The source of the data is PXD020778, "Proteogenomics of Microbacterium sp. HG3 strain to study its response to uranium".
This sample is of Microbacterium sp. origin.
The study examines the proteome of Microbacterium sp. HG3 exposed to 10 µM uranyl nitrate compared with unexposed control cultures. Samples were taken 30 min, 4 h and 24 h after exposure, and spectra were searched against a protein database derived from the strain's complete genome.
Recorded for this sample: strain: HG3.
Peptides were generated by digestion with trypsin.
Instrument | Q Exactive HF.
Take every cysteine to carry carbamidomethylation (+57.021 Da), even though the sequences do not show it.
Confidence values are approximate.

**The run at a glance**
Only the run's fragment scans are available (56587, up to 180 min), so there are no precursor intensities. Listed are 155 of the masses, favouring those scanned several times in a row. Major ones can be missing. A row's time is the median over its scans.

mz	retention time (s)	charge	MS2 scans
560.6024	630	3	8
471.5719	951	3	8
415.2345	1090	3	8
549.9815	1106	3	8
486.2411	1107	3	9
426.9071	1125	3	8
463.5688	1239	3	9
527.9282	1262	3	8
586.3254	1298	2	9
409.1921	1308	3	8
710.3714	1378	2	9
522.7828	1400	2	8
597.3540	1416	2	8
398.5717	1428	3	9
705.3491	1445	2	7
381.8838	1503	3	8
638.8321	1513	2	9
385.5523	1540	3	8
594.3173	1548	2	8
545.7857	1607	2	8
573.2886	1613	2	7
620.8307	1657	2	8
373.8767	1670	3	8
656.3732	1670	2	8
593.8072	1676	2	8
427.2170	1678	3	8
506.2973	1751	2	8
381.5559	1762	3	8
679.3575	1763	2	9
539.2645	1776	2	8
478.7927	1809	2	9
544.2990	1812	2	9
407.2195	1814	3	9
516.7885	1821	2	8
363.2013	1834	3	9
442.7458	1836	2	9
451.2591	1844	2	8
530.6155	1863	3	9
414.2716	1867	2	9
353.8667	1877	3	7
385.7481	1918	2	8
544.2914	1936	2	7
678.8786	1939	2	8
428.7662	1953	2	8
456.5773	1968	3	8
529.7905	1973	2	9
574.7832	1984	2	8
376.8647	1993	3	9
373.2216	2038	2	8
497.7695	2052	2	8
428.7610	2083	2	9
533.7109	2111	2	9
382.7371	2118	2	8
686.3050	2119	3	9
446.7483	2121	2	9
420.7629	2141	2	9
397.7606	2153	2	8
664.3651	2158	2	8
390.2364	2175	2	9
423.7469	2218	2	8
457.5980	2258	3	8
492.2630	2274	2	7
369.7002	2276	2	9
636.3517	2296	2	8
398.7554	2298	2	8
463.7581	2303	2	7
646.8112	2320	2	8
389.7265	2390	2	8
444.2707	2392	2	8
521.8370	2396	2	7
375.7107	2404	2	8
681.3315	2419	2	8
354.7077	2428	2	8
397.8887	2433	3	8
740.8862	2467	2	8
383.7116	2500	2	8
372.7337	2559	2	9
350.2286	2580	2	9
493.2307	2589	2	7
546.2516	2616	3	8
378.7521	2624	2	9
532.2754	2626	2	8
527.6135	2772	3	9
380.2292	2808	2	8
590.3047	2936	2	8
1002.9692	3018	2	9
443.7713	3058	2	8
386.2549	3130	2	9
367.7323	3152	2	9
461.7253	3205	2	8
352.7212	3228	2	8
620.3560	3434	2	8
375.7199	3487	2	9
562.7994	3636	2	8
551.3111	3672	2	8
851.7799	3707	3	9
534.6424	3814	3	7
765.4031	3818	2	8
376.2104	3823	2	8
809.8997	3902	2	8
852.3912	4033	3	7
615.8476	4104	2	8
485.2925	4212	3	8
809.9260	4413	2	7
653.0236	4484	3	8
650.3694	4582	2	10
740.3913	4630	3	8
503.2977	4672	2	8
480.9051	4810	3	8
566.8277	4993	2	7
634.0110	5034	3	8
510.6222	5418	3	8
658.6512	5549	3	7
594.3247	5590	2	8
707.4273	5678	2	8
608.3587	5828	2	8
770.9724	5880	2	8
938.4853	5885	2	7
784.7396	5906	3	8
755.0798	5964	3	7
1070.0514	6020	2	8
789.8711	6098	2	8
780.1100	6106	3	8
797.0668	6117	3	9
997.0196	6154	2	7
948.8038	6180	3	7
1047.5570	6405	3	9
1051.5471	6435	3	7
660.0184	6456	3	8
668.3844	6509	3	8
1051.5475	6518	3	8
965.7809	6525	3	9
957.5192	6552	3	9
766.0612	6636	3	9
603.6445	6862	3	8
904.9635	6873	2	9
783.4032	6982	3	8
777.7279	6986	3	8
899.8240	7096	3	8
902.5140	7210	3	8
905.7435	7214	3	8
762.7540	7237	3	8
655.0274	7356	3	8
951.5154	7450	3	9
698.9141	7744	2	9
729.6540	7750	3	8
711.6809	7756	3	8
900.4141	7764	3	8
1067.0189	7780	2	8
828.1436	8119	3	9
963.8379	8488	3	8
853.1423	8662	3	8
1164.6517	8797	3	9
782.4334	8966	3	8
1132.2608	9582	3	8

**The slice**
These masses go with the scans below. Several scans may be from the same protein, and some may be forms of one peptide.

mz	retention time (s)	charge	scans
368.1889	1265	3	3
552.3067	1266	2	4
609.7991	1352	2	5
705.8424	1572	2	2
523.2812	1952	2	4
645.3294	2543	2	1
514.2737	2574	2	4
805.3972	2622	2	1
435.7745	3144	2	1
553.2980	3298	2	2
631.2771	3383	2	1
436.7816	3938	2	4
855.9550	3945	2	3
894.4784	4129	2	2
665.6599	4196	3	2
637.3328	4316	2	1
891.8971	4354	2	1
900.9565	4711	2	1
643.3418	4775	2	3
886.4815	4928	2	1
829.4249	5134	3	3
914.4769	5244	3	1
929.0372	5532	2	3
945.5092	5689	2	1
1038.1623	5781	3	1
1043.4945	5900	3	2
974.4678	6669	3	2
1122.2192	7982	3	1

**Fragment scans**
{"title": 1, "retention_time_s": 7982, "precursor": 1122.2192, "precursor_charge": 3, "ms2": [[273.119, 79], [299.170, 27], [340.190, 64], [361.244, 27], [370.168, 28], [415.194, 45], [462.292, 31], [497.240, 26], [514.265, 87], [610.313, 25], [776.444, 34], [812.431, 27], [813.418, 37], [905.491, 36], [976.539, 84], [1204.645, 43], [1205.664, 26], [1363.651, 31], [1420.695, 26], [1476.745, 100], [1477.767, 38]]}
Assignment: unknown

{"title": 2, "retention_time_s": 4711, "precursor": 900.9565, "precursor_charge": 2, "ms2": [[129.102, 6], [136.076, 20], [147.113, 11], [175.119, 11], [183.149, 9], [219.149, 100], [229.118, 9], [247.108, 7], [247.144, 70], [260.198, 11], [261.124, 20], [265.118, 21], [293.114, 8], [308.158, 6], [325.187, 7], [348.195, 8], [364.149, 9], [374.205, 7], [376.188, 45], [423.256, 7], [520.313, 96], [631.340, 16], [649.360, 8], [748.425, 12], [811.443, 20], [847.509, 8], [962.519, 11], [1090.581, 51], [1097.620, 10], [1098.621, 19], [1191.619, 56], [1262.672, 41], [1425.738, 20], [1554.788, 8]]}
Assignment: FVEYATGADVVEPYLK
Reliability: high, 99%
From: Sugar ABC transporter substrate-binding protein (F6W70_15995, A0AAD3X1B2, Microbacterium maritypicum)
Ion assignments: [(147.113, "y1"), (260.198, "y2"), (423.256, "y3"), (520.313, "y4"), (649.360, "y5"), (748.425, "y6"), (847.509, "y7"), (962.519, "y8"), (1090.581, "y10"), (1191.619, "y11"), (1262.672, "y12"), (1425.738, "y13"), (1554.788, "y14"), (247.144, "b2"), (376.188, "b3"), (129.102, "y1-H2O"), (631.340, "y5-H2O"), (219.149, "a2"), (348.195, "a3"), (229.118, "internal VE"), (261.124, "internal PY"), (265.118, "internal EY-CO"), (293.114, "internal EY"), (364.149, "internal EYA"), (136.076, "immonium Y")]

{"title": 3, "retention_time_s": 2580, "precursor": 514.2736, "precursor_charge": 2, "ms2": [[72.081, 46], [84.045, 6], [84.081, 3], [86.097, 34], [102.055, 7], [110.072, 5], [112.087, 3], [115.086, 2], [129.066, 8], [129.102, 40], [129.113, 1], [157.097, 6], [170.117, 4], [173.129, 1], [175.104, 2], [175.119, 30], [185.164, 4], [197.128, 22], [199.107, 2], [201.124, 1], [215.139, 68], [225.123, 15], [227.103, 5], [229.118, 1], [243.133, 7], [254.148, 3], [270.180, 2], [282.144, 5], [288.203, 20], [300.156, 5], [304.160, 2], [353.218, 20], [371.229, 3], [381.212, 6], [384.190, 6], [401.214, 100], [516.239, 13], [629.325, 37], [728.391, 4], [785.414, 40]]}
Assignment: EIGVLDPER
Reliability: high, 99%
From: Aspartate ammonia-lyase (PWF71_09765, A0AAJ5V9R9, Microbacterium maritypicum)
Ion assignments: [(175.119, "y1"), (304.160, "y2"), (401.214, "y3"), (516.239, "y4"), (629.325, "y5"), (728.391, "y6"), (785.414, "y7"), (243.133, "b2"), (300.156, "b3"), (384.190, "y3-NH3"), (225.123, "b2-H2O"), (282.144, "b3-H2O"), (381.212, "b4-H2O"), (102.055, "a1"), (215.139, "a2"), (129.102, "internal GV-CO"), (157.097, "internal GV"), (199.107, "internal PE-CO"), (201.124, "internal LD-CO"), (227.103, "internal PE"), (229.118, "internal LD"), (270.180, "internal IGV"), (72.081, "immonium V"), (84.045, "immonium E-H2O"), (86.097, "immonium L/I"), (112.087, "immonium R-NH3"), (129.113, "immonium R")]

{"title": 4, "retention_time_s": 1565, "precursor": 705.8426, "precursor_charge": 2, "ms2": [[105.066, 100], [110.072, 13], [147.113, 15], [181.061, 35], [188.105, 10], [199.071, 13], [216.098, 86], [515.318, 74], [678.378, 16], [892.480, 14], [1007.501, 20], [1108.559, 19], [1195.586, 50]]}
Assignment: SQSTN[Deamidated]DVYPTAVK
Reliability: high, 99%
From: Aspartate ammonia-lyase (PWF71_09765, A0AAJ5V9R9, Microbacterium maritypicum)
Ion assignments: [(147.113, "y1"), (515.318, "y5"), (678.378, "y6"), (892.480, "y8"), (1007.501, "y9"), (1108.559, "y10"), (1195.586, "y11"), (216.098, "b2"), (199.071, "b2-NH3"), (188.105, "a2")]

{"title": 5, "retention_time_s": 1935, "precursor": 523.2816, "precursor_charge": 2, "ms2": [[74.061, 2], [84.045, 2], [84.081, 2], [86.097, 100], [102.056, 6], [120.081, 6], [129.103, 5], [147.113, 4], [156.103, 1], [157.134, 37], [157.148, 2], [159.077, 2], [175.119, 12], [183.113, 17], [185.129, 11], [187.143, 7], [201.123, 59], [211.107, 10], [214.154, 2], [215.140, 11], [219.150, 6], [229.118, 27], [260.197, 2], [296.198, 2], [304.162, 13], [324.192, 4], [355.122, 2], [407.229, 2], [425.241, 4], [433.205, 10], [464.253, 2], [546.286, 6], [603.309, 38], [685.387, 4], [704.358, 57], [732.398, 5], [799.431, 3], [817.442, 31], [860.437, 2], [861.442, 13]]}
Assignment: EVITGIEER
Reliability: high, 99%
From: pyridoxal kinase (pdxY, A0AAJ6ARE8, Microbacterium maritypicum)
Ion assignments: [(175.119, "y1"), (304.162, "y2"), (433.205, "y3"), (546.286, "y4"), (603.309, "y5"), (704.358, "y6"), (817.442, "y7"), (229.118, "b2"), (799.431, "y7-H2O"), (211.107, "b2-H2O"), (324.192, "b3-H2O"), (425.241, "b4-H2O"), (102.056, "a1"), (201.123, "a2"), (159.077, "internal TG"), (187.143, "internal IT-CO"), (215.140, "internal IT"), (74.061, "immonium T"), (84.045, "immonium E-H2O"), (86.097, "immonium L/I")]

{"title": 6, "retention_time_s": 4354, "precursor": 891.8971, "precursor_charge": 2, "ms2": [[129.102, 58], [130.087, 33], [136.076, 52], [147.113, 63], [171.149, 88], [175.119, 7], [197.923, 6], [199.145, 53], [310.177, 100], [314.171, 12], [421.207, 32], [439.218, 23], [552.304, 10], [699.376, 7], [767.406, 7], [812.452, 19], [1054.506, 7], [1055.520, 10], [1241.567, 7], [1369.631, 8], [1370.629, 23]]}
Assignment: not identified

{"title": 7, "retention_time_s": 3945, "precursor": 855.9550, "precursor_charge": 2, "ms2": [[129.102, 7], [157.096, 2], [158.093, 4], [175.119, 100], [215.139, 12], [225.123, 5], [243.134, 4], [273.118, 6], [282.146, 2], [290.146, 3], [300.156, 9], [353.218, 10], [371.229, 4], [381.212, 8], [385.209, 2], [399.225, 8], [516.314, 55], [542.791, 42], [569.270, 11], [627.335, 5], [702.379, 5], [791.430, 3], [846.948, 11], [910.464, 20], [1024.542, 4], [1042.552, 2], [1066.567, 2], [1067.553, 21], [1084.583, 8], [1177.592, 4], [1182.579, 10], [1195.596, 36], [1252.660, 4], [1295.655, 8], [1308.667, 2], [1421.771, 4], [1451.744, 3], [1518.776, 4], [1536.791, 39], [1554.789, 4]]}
Against scan 3, the neutral mass is about 683.36 Da heavier. The peaks in common include scan 3's b2, b3 and y1. Moved by the same mass: scan 3's y3 to 1084.583 (y9 here).
Assignment: EIGVLDPERADLIDR
Reliability: high, 99%
From: Aspartate ammonia-lyase (PWF71_09765, A0AAJ5V9R9, Microbacterium maritypicum)
Ion assignments: [(175.119, "y1"), (290.146, "y2"), (516.314, "y4"), (702.379, "y6"), (1084.583, "y9"), (542.791, "y9++"), (791.430, "y14++"), (243.134, "b2"), (300.156, "b3"), (399.225, "b4"), (627.335, "b6"), (1195.596, "b11"), (1421.771, "b13"), (1536.791, "b14"), (158.093, "y1-NH3"), (273.118, "y2-NH3"), (1066.567, "y9-H2O"), (1067.553, "y9-NH3"), (1182.579, "y10-NH3"), (1295.655, "y11-NH3"), (1451.744, "y13-NH3"), (225.123, "b2-H2O"), (282.146, "b3-H2O"), (381.212, "b4-H2O"), (1177.592, "b11-H2O"), (1518.776, "b14-H2O"), (215.139, "a2"), (371.229, "a4"), (846.948, "p-H2O++"), (129.102, "internal GV-CO"), (157.096, "internal GV"), (385.209, "internal GVLD"), (569.270, "internal PERAD")]

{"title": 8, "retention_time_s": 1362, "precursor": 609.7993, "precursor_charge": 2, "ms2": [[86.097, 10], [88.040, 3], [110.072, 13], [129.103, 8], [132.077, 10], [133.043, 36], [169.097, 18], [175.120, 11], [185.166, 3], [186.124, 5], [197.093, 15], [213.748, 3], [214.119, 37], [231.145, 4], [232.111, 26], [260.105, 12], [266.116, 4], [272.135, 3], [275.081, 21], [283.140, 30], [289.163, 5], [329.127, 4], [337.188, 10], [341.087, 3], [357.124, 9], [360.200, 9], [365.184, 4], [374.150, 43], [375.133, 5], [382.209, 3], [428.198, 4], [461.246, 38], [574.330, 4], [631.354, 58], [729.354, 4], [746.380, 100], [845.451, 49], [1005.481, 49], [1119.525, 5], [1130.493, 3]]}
Assignment: VNCVDGITANR
Reliability: high, 99%
From: Aspartate ammonia-lyase (PWF71_09765, A0AAJ5V9R9, Microbacterium maritypicum)
Ion assignments: [(175.120, "y1"), (289.163, "y2"), (360.200, "y3"), (461.246, "y4"), (574.330, "y5"), (631.354, "y6"), (746.380, "y7"), (845.451, "y8"), (1005.481, "y9"), (1119.525, "y10"), (214.119, "b2"), (374.150, "b3"), (272.135, "y2-NH3"), (729.354, "y7-NH3"), (365.184, "y7-NH3++"), (197.093, "b2-NH3"), (357.124, "b3-NH3"), (186.124, "a2"), (232.111, "internal CV-CO"), (260.105, "internal CV"), (275.081, "internal NC"), (375.133, "internal CVD"), (86.097, "immonium L/I"), (88.040, "immonium D"), (133.043, "immonium C(cam)")]

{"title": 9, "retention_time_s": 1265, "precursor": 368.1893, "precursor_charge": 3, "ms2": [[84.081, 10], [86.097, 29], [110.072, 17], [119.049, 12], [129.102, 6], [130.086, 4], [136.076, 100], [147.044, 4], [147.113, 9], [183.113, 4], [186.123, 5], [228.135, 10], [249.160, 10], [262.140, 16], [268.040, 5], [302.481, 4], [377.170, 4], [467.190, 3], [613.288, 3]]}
Assignment: YLNVHVDDK
Reliability: high, 99%
Ion assignments: [(147.113, "y1"), (262.140, "y2"), (377.170, "y3"), (613.288, "y5"), (129.102, "y1-H2O"), (130.086, "y1-NH3"), (249.160, "a2"), (228.135, "internal LN"), (467.190, "internal HVDD"), (84.081, "immonium K-NH3"), (86.097, "immonium L/I"), (110.072, "immonium H"), (136.076, "immonium Y")]

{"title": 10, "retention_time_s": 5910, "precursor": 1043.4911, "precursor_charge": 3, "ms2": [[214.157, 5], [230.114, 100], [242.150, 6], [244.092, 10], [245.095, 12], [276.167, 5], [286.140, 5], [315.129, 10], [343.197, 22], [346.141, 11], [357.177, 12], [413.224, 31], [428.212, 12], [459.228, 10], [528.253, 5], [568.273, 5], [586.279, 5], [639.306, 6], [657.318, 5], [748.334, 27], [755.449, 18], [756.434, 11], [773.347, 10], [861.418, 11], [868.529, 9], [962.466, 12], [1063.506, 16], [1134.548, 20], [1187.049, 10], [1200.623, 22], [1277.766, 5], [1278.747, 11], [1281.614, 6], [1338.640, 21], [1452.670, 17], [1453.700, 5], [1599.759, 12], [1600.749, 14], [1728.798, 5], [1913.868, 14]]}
Assignment: TQLQDAVPM[Oxidation]TLGQEFNGFATTLGYDHTR selected as M+1
Reliability: fairly high, 90%
From: Aspartate ammonia-lyase (PWF71_09765, A0AAJ5V9R9, Microbacterium maritypicum)
Ion assignments: [(276.167, "y2"), (413.224, "y3"), (528.253, "y4"), (748.334, "y6"), (861.418, "y7"), (962.466, "y8"), (1063.506, "y9"), (1134.548, "y10"), (1281.614, "y11"), (1338.640, "y12"), (1452.670, "y13"), (1599.759, "y14"), (1728.798, "y15"), (1913.868, "y17"), (230.114, "b2"), (343.197, "b3"), (586.279, "b5"), (657.318, "b6"), (568.273, "b5-H2O"), (639.306, "b6-H2O"), (242.150, "internal QL"), (244.092, "internal QD"), (245.095, "internal PM[Oxidation]"), (286.140, "internal DAV"), (315.129, "internal QDA"), (346.141, "internal PM[Oxidation]T"), (357.177, "internal LQD"), (428.212, "internal LQDA"), (459.228, "internal PM[Oxidation]TL"), (1600.749, "y14 isotope")]

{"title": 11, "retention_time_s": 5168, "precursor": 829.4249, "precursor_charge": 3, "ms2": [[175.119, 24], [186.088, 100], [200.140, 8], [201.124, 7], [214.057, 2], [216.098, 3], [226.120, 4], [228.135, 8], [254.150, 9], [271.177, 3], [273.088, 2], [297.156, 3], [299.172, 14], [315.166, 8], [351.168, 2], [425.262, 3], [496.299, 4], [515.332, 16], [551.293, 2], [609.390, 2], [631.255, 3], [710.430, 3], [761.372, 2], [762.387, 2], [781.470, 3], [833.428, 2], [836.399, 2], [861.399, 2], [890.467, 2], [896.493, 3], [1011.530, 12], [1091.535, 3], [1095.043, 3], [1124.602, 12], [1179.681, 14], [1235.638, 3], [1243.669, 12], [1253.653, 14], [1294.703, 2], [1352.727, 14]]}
Assignment: GQLSYAGESQIVEIDDATLAHLR
Reliability: high, 99%
Ion assignments: [(175.119, "y1"), (425.262, "y3"), (496.299, "y4"), (609.390, "y5"), (710.430, "y6"), (781.470, "y7"), (896.493, "y8"), (1011.530, "y9"), (1124.602, "y10"), (1253.653, "y11"), (1352.727, "y12"), (186.088, "b2"), (299.172, "b3"), (1235.638, "y11-H2O"), (1091.535, "b21-NH3++"), (271.177, "a3"), (201.124, "internal LS"), (216.098, "internal SQ")]

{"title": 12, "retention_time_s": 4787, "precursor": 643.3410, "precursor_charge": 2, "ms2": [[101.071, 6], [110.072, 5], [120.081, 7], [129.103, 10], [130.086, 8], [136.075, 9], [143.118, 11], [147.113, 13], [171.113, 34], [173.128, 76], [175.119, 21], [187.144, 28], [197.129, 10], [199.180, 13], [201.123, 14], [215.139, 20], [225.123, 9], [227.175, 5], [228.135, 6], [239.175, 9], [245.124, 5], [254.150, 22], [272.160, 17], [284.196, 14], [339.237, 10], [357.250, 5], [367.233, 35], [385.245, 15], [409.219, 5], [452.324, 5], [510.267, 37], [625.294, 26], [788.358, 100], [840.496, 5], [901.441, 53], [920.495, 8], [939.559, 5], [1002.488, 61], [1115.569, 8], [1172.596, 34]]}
Assignment: IGLTIYDTFSR
Reliability: high, 99%
Ion assignments: [(175.119, "y1"), (409.219, "y3"), (510.267, "y4"), (625.294, "y5"), (788.358, "y6"), (901.441, "y7"), (1002.488, "y8"), (1115.569, "y9"), (1172.596, "y10"), (171.113, "b2"), (284.196, "b3"), (385.245, "b4"), (245.124, "y2-NH3"), (367.233, "b4-H2O"), (143.118, "a2"), (357.250, "a4"), (187.144, "internal LT-CO"), (197.129, "internal LT-H2O"), (215.139, "internal LT"), (254.150, "internal GLT-H2O"), (272.160, "internal GLT"), (120.081, "immonium F"), (136.075, "immonium Y")]

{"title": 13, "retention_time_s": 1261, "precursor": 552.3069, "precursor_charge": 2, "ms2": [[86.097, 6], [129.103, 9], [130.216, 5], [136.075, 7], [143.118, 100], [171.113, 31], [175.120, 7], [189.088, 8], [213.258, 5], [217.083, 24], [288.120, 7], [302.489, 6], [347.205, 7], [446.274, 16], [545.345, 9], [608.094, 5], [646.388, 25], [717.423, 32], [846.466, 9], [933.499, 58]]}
Assignment: AVSEATVVATR
Reliability: high, 99%
Ion assignments: [(175.120, "y1"), (347.205, "y3"), (446.274, "y4"), (545.345, "y5"), (646.388, "y6"), (717.423, "y7"), (846.466, "y8"), (933.499, "y9"), (171.113, "b2"), (143.118, "a2"), (189.088, "internal SE-CO"), (217.083, "internal SE"), (288.120, "internal SEA")]

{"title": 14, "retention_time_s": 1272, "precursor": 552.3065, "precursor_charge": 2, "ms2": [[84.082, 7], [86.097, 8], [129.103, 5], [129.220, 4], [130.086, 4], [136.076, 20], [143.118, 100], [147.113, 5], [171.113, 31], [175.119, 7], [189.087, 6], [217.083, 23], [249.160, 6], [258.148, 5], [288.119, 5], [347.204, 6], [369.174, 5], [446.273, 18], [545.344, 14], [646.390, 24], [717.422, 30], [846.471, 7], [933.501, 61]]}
The same precursor as scan 13 and at about the same time. The peaks in common include scan 13's y1, y3, y4, y5, y6, y7, y8 and y9.
Assignment: AVSEATVVATR
Reliability: high, 99%
Ion assignments: [(175.119, "y1"), (347.204, "y3"), (446.273, "y4"), (545.344, "y5"), (646.390, "y6"), (717.422, "y7"), (846.471, "y8"), (933.501, "y9"), (171.113, "b2"), (258.148, "b3"), (369.174, "b4-H2O"), (143.118, "a2"), (189.087, "internal SE-CO"), (217.083, "internal SE"), (288.119, "internal SEA")]

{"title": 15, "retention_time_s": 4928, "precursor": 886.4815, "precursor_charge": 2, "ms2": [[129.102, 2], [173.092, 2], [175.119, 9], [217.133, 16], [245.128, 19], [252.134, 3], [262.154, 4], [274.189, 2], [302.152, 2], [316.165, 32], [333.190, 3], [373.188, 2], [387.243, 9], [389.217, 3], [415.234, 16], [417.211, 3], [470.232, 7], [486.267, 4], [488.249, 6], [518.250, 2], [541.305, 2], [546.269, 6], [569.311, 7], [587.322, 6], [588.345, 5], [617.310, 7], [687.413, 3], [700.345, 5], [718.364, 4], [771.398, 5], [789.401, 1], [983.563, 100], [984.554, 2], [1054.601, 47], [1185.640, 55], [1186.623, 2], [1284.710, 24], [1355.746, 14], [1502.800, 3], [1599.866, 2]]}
Assignment: ATPFAVMAPAQVAGSVVR
Reliability: high, 99%
Ion assignments: [(175.119, "y1"), (274.189, "y2"), (588.345, "y6"), (687.413, "y7"), (983.563, "y10"), (1054.601, "y11"), (1185.640, "y12"), (1284.710, "y13"), (1355.746, "y14"), (1502.800, "y15"), (1599.866, "y16"), (173.092, "b2"), (417.211, "b4"), (488.249, "b5"), (587.322, "b6"), (718.364, "b7"), (789.401, "b8"), (252.134, "b3-H2O"), (569.311, "b6-H2O"), (700.345, "b7-H2O"), (389.217, "a4"), (217.133, "internal PF-CO"), (245.128, "internal PF"), (302.152, "internal AVM"), (316.165, "internal PFA"), (373.188, "internal AVMA"), (415.234, "internal PFAV"), (617.310, "internal PFAVMA")]

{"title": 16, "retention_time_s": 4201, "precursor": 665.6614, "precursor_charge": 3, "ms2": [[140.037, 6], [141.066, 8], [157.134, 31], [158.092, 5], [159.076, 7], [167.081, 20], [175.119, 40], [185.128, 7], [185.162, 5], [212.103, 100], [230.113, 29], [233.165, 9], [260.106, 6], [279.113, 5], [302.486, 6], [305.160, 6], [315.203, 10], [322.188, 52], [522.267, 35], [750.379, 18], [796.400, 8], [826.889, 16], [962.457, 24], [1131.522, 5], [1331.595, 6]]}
Assignment: ASAIFMQAGRPDLDAEFR
Reliability: fairly high, 90%
From: Uncharacterized protein (F6W70_12215, A0AAD3X0R4, Microbacterium maritypicum)
Ion assignments: [(175.119, "y1"), (322.188, "y2"), (522.267, "y4"), (750.379, "y6"), (962.457, "y8"), (826.889, "y14++"), (159.076, "b2"), (230.113, "b3"), (158.092, "y1-NH3"), (305.160, "y2-NH3"), (141.066, "b2-H2O"), (212.103, "b3-H2O"), (157.134, "internal AI-CO"), (185.128, "internal AI"), (260.106, "internal MQ"), (279.113, "internal FM")]

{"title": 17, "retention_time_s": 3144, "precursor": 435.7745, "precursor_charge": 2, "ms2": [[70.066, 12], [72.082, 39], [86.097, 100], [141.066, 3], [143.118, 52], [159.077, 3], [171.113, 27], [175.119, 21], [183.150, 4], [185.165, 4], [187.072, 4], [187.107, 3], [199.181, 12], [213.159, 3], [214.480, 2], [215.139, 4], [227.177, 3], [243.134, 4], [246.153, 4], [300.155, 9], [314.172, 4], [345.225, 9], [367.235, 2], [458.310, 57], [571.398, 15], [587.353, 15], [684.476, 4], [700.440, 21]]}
Assignment: ADLILVAR
Reliability: high, 99%
Ion assignments: [(175.119, "y1"), (246.153, "y2"), (345.225, "y3"), (458.310, "y4"), (571.398, "y5"), (684.476, "y6"), (187.072, "b2"), (300.155, "b3"), (159.077, "a2"), (143.118, "internal VA-CO"), (171.113, "internal VA"), (185.165, "internal LV-CO"), (199.181, "internal LI-CO"), (213.159, "internal LV"), (227.177, "internal LI"), (72.082, "immonium V"), (86.097, "immonium L/I")]

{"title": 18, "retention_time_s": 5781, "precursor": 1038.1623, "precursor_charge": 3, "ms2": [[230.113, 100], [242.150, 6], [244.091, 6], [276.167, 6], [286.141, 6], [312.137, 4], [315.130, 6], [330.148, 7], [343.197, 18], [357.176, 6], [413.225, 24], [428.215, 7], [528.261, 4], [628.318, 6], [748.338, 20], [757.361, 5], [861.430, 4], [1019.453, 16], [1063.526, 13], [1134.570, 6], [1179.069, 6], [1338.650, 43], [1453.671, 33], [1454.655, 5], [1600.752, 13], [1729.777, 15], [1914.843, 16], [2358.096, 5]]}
Assignment: TQLQDAVPMTLGQEFNGFATTLGYDHTR selected as M+1
Reliability: fairly high, 90%
From: Aspartate ammonia-lyase (PWF71_09765, A0AAJ5V9R9, Microbacterium maritypicum)
Ion assignments: [(276.167, "y2"), (413.225, "y3"), (528.261, "y4"), (748.338, "y6"), (861.430, "y7"), (1063.526, "y9"), (1134.570, "y10"), (1338.650, "y12"), (230.113, "b2"), (343.197, "b3"), (242.150, "internal QL"), (244.091, "internal QD"), (286.141, "internal DAV"), (312.137, "internal PMT-H2O"), (315.130, "internal QDA"), (330.148, "internal PMT"), (357.176, "internal LQD"), (428.215, "internal LQDA"), (628.318, "internal PMTLGQ")]

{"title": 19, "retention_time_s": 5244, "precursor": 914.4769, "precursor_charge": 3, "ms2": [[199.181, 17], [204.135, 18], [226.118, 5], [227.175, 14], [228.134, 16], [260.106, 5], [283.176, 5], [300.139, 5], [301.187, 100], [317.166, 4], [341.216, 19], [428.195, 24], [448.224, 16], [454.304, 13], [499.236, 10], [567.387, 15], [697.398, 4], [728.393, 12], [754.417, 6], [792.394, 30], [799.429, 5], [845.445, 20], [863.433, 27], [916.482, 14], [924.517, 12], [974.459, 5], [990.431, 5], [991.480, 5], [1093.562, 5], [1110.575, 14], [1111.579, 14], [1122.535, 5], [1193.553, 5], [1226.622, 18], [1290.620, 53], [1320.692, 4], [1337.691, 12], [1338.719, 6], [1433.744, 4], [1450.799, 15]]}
Assignment: LLSSGPQAGLGEINLPAMQAGSSIM[Oxidation]PGK selected as M+1
Reliability: high, 99%
From: Aspartate ammonia-lyase (PWF71_09765, A0AAJ5V9R9, Microbacterium maritypicum)
Ion assignments: [(204.135, "y2"), (301.187, "y3"), (448.224, "y4"), (792.394, "y8"), (863.433, "y9"), (991.480, "y10"), (1122.535, "y11"), (1193.553, "y12"), (1290.620, "y13"), (1093.562, "y22++"), (227.175, "b2"), (754.417, "b8"), (924.517, "b10"), (1110.575, "b12"), (1337.691, "b14"), (1450.799, "b15"), (283.176, "y3-H2O"), (728.393, "y8-CH4SO"), (799.429, "y9-CH4SO"), (974.459, "y10-NH3"), (1226.622, "y13-CH4SO"), (1320.692, "b14-NH3"), (1433.744, "b15-NH3"), (199.181, "a2"), (226.118, "internal PQ"), (228.134, "internal IN"), (260.106, "internal MQ"), (300.139, "internal PAM"), (341.216, "internal INL"), (428.195, "internal PAMQ"), (499.236, "internal PAMQA"), (1111.579, "b12 isotope")]

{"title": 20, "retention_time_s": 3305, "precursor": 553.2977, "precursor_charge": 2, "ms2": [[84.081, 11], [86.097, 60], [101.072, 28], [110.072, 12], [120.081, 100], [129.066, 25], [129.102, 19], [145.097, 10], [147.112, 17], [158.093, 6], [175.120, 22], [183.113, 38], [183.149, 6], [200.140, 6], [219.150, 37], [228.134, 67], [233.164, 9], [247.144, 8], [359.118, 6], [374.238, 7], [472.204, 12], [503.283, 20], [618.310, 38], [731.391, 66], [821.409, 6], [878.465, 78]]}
Assignment: GAVFLDENLK
Reliability: high, 99%
From: Uncharacterized protein (F6W70_12215, A0AAD3X0R4, Microbacterium maritypicum)
Ion assignments: [(147.112, "y1"), (374.238, "y3"), (503.283, "y4"), (618.310, "y5"), (731.391, "y6"), (878.465, "y7"), (129.066, "b2"), (228.134, "b3"), (129.102, "y1-H2O"), (101.072, "a2"), (200.140, "a3"), (219.150, "internal VF-CO"), (247.144, "internal VF"), (359.118, "internal DEN"), (472.204, "internal LDEN"), (84.081, "immonium K-NH3"), (86.097, "immonium L/I"), (120.081, "immonium F")]

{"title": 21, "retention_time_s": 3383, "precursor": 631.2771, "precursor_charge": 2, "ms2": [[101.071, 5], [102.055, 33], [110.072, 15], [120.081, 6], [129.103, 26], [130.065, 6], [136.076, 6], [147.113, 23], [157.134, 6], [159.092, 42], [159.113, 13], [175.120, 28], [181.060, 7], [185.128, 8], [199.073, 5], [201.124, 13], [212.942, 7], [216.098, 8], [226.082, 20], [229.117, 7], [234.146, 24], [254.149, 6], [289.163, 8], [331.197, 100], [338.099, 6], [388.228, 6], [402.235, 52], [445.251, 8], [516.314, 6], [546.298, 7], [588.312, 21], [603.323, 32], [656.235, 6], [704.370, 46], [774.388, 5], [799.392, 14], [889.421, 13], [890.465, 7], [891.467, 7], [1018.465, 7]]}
Assignment: ENEDWWAPSK
Reliability: high, 99%
Ion assignments: [(147.113, "y1"), (234.146, "y2"), (331.197, "y3"), (402.235, "y4"), (588.312, "y5"), (774.388, "y6"), (889.421, "y7"), (1018.465, "y8"), (129.103, "y1-H2O"), (226.082, "b2-H2O"), (656.235, "b5-H2O"), (102.055, "a1"), (216.098, "a2"), (159.092, "immonium W")]

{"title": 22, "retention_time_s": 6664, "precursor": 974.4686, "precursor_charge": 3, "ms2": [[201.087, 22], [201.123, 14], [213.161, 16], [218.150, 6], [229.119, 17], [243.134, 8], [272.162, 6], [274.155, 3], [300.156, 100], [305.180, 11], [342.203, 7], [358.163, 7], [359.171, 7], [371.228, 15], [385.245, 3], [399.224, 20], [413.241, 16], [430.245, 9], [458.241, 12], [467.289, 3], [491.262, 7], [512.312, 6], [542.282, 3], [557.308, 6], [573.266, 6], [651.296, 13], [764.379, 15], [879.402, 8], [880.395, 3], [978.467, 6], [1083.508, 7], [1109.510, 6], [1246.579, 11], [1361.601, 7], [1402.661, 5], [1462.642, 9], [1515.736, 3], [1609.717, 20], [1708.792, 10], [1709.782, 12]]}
Assignment: VAEVLEDPGFGVVFTDHMVDICWSAK
Reliability: high, 98%
Ion assignments: [(218.150, "y2"), (305.180, "y3"), (491.262, "y4"), (651.296, "y5"), (764.379, "y6"), (879.402, "y7"), (978.467, "y8"), (1109.510, "y9"), (1246.579, "y10"), (1361.601, "y11"), (1462.642, "y12"), (1609.717, "y13"), (1708.792, "y14"), (1083.508, "y19++"), (300.156, "b3"), (399.224, "b4"), (512.312, "b5"), (201.123, "y2-NH3"), (1402.661, "y25-H2O++"), (272.162, "a3"), (371.228, "a4"), (201.087, "internal AE"), (213.161, "internal VL"), (229.119, "internal EV"), (243.134, "internal LE"), (342.203, "internal EVL"), (358.163, "internal LED"), (359.171, "internal PGFG"), (413.241, "internal AEVL"), (458.241, "internal PGFGV"), (557.308, "internal PGFGVV"), (1709.782, "y14 isotope")]

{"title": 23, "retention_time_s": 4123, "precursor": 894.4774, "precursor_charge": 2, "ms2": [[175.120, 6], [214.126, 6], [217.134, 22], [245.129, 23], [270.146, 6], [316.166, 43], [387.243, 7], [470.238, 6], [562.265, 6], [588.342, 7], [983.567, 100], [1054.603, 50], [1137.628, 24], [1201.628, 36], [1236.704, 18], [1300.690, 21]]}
Against scan 15, the neutral mass is about 15.99 Da heavier. The peaks in common include scan 15's y1, y6, y10 and y11. Moved by the same mass: that scan's y12 to 1201.628.
Assignment: ATPFAVM[Oxidation]APAQVAGSVVR
Reliability: fairly high, 90%
Ion assignments: [(175.120, "y1"), (588.342, "y6"), (983.567, "y10"), (1054.603, "y11"), (1201.628, "y12"), (270.146, "b3"), (1236.704, "y13-CH4SO"), (470.238, "b5-H2O"), (217.134, "internal PF-CO"), (245.129, "internal PF"), (316.166, "internal PFA")]

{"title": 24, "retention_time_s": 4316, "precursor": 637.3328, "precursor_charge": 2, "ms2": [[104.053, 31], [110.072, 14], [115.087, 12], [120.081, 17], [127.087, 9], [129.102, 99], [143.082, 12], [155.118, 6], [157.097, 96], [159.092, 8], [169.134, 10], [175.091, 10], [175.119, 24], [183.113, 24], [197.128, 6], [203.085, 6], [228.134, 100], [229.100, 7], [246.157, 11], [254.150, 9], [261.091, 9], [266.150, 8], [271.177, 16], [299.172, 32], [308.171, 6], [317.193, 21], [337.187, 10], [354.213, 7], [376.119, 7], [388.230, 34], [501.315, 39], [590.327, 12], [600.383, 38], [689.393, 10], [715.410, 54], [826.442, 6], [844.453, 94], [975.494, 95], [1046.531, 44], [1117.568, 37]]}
Assignment: GVAAMEDVLAAAR
Reliability: high, 99%
Ion assignments: [(175.119, "y1"), (246.157, "y2"), (317.193, "y3"), (388.230, "y4"), (501.315, "y5"), (600.383, "y6"), (715.410, "y7"), (844.453, "y8"), (975.494, "y9"), (1046.531, "y10"), (1117.568, "y11"), (157.097, "b2"), (228.134, "b3"), (299.172, "b4"), (826.442, "y8-H2O"), (129.102, "a2"), (271.177, "a4"), (115.087, "internal AA-CO"), (143.082, "internal AA"), (175.091, "internal AM-CO"), (203.085, "internal AM"), (261.091, "internal ME"), (376.119, "internal MED"), (104.053, "immonium M")]

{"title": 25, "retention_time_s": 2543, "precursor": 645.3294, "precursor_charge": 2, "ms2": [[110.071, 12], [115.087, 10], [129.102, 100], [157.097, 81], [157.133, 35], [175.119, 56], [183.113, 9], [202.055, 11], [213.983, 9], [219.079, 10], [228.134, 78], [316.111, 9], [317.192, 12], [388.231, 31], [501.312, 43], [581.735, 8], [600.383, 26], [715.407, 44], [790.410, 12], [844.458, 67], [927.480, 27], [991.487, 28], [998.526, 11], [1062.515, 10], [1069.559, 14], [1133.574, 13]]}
Relative to scan 24, this peptide measures about 15.99 Da heavier. The peaks in common include that scan's b3, y1, y3, y4, y5, y6, y7 and y8. Moved by the same mass: that scan's y9 to 991.487, y10 to 1062.515, y11 to 1133.574.
Assignment: GVAAM[Oxidation]EDVLAAAR
Reliability: high, 99%
Ion assignments: [(175.119, "y1"), (317.192, "y3"), (388.231, "y4"), (501.312, "y5"), (600.383, "y6"), (715.407, "y7"), (844.458, "y8"), (991.487, "y9"), (1062.515, "y10"), (1133.574, "y11"), (157.097, "b2"), (228.134, "b3"), (998.526, "y10-CH4SO"), (1069.559, "y11-CH4SO"), (129.102, "a2"), (219.079, "internal AM[Oxidation]")]

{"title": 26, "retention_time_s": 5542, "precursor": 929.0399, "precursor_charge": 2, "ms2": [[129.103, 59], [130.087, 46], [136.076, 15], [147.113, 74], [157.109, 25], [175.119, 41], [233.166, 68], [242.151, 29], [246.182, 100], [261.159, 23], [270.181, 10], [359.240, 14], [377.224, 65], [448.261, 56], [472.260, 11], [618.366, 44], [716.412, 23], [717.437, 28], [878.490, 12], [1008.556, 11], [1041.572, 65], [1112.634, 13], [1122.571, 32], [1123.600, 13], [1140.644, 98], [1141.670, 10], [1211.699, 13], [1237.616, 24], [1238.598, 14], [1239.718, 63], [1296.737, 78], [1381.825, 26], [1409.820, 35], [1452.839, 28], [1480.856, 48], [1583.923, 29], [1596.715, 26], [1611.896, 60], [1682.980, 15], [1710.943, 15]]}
Assignment: RPISVYPDLVVGLAMVK
Reliability: high, 99%
From: Aspartate ammonia-lyase (PWF71_09765, A0AAJ5V9R9, Microbacterium maritypicum)
Ion assignments: [(147.113, "y1"), (246.182, "y2"), (377.224, "y3"), (448.261, "y4"), (618.366, "y6"), (717.437, "y7"), (1141.670, "y11"), (716.412, "b6"), (1041.572, "b9"), (1140.644, "b10"), (1239.718, "b11"), (1296.737, "b12"), (1409.820, "b13"), (1480.856, "b14"), (1611.896, "b15"), (129.103, "y1-H2O"), (130.087, "y1-NH3"), (1381.825, "a13"), (242.151, "internal GLA"), (270.181, "internal VGL"), (136.076, "immonium Y")]

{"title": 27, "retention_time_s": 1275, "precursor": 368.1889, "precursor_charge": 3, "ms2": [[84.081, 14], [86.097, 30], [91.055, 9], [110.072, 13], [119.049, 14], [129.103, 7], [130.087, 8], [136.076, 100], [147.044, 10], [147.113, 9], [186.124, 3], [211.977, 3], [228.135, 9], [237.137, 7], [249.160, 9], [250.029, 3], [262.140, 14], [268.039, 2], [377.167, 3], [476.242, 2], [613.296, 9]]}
The same precursor as scan 9 and at about the same time. The peaks in common include that scan's y1, y2, y3 and y5.
Assignment: YLNVHVDDK
Reliability: high, 99%
Ion assignments: [(147.113, "y1"), (262.140, "y2"), (377.167, "y3"), (613.296, "y5"), (129.103, "y1-H2O"), (130.087, "y1-NH3"), (249.160, "a2"), (228.135, "internal LN"), (237.137, "internal VH"), (84.081, "immonium K-NH3"), (86.097, "immonium L/I"), (110.072, "immonium H"), (136.076, "immonium Y")]

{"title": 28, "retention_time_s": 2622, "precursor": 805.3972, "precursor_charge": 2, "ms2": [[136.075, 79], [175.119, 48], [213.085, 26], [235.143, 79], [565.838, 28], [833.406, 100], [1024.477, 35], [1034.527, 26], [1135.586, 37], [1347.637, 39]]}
Assignment: YVPDTTVGELNASSR selected as M+1
Reliability: very low, 30%
From: Sugar ABC transporter substrate-binding protein (F6W70_15995, A0AAD3X1B2, Microbacterium maritypicum), if the peptide is right
Ion assignments: [(175.119, "y1"), (833.406, "b8"), (1347.637, "b13"), (235.143, "a2"), (136.075, "immonium Y")]

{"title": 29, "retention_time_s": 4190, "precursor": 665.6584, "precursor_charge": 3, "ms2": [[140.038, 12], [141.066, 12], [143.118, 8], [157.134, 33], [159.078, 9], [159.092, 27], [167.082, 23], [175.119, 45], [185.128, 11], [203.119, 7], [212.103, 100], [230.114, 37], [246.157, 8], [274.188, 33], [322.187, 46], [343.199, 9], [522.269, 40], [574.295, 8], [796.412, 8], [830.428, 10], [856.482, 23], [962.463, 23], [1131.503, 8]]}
Same precursor as scan 16 and at about the same time. Recurring here: that scan's b2, b3, y1, y2, y4 and y8.
Assignment: ASAIFMQAGRPDLDAEFR
Reliability: fairly high, 90%
From: Uncharacterized protein (F6W70_12215, A0AAD3X0R4, Microbacterium maritypicum)
Ion assignments: [(175.119, "y1"), (322.187, "y2"), (522.269, "y4"), (962.463, "y8"), (159.078, "b2"), (230.114, "b3"), (343.199, "b4"), (141.066, "b2-H2O"), (212.103, "b3-H2O"), (157.134, "internal AI-CO"), (185.128, "internal AI")]

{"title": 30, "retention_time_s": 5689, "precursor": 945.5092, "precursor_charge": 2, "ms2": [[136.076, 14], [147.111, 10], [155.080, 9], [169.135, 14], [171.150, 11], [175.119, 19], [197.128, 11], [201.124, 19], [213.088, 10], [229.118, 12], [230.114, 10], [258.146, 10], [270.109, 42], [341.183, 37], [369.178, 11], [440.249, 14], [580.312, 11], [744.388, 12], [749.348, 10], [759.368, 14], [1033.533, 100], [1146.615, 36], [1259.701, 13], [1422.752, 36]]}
Assignment: GPDVVYLIPDQLAAYQK
Reliability: high, 99%
From: Sugar ABC transporter substrate-binding protein (F6W70_15995, A0AAD3X1B2, Microbacterium maritypicum)
Ion assignments: [(147.111, "y1"), (580.312, "y5"), (1033.533, "y9"), (1146.615, "y10"), (1259.701, "y11"), (1422.752, "y12"), (155.080, "b2"), (270.109, "b3"), (369.178, "b4"), (744.388, "b7"), (258.146, "y2-NH3"), (341.183, "a4"), (213.088, "internal PD"), (136.076, "immonium Y")]

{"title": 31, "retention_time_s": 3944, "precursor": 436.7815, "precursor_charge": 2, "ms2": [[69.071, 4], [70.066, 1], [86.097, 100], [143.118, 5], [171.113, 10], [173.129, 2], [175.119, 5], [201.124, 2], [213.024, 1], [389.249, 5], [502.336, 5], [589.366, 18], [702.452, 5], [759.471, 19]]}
Assignment: IGLSLTLR
Reliability: high, 99%
From: Aspartate ammonia-lyase (PWF71_09765, A0AAJ5V9R9, Microbacterium maritypicum)
Ion assignments: [(175.119, "y1"), (389.249, "y3"), (502.336, "y4"), (589.366, "y5"), (702.452, "y6"), (759.471, "y7"), (171.113, "b2"), (143.118, "a2"), (173.129, "internal LS-CO"), (201.124, "internal LS"), (86.097, "immonium L/I")]

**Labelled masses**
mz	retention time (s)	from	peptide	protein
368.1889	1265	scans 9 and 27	YLNVHVDDK	-
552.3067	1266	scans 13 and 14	AVSEATVVATR	-
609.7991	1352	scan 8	VNCVDGITANR	Aspartate ammonia-lyase (A0AAJ5V9R9)
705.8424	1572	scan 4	SQSTN[Deamidated]DVYPTAVK	Aspartate ammonia-lyase (A0AAJ5V9R9)
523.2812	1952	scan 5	EVITGIEER	pdxY
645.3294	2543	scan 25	GVAAM[Oxidation]EDVLAAAR	-
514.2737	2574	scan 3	EIGVLDPER	Aspartate ammonia-lyase (A0AAJ5V9R9)
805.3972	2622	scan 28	YVPDTTVGELNASSR selected as M+1 (only a guess)	Sugar ABC transporter substrate-binding protein (A0AAD3X1B2), if the peptide is right
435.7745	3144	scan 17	ADLILVAR	-
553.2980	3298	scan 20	GAVFLDENLK	Uncharacterized protein (A0AAD3X0R4)
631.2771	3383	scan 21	ENEDWWAPSK	-
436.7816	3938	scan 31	IGLSLTLR	Aspartate ammonia-lyase (A0AAJ5V9R9)
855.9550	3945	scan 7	EIGVLDPERADLIDR	Aspartate ammonia-lyase (A0AAJ5V9R9)
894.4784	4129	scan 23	ATPFAVM[Oxidation]APAQVAGSVVR	-
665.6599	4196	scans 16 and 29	ASAIFMQAGRPDLDAEFR	Uncharacterized protein (A0AAD3X0R4)
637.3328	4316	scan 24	GVAAMEDVLAAAR	-
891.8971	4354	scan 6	unknown	-
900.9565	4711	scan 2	FVEYATGADVVEPYLK	Sugar ABC transporter substrate-binding protein (A0AAD3X1B2)
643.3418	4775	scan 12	IGLTIYDTFSR	-
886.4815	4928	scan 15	ATPFAVMAPAQVAGSVVR	-
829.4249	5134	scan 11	GQLSYAGESQIVEIDDATLAHLR	-
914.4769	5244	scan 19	LLSSGPQAGLGEINLPAMQAGSSIM[Oxidation]PGK selected as M+1	Aspartate ammonia-lyase (A0AAJ5V9R9)
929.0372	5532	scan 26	RPISVYPDLVVGLAMVK	Aspartate ammonia-lyase (A0AAJ5V9R9)
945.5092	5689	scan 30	GPDVVYLIPDQLAAYQK	Sugar ABC transporter substrate-binding protein (A0AAD3X1B2)
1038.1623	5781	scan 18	TQLQDAVPMTLGQEFNGFATTLGYDHTR selected as M+1	Aspartate ammonia-lyase (A0AAJ5V9R9)
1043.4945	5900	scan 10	TQLQDAVPM[Oxidation]TLGQEFNGFATTLGYDHTR selected as M+1	Aspartate ammonia-lyase (A0AAJ5V9R9)
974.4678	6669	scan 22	VAEVLEDPGFGVVFTDHMVDICWSAK	-
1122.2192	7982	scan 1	unknown	-

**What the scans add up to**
- Scans 2 and 30: 2 peptides of Sugar ABC transporter substrate-binding protein (F6W70_15995, A0AAD3X1B2, Microbacterium maritypicum). These scans cover residues 93-109 and 320-335 of its 413 residues. Scan 28 may belong here too.
- Scans 3, 4, 7, 8, 10, 18, 19, 26 and 31: 8 peptides of Aspartate ammonia-lyase (PWF71_09765, A0AAJ5V9R9, Microbacterium maritypicum). These scans cover residues 43-59, 68-82, 144-164, 193-220, 303-330 and 391-401 of its 486 residues.
- Scans 16, 20 and 29: 2 peptides of Uncharacterized protein (F6W70_12215, A0AAD3X0R4, Microbacterium maritypicum). These scans cover residues 43-60 and 119-128 of its 225 residues.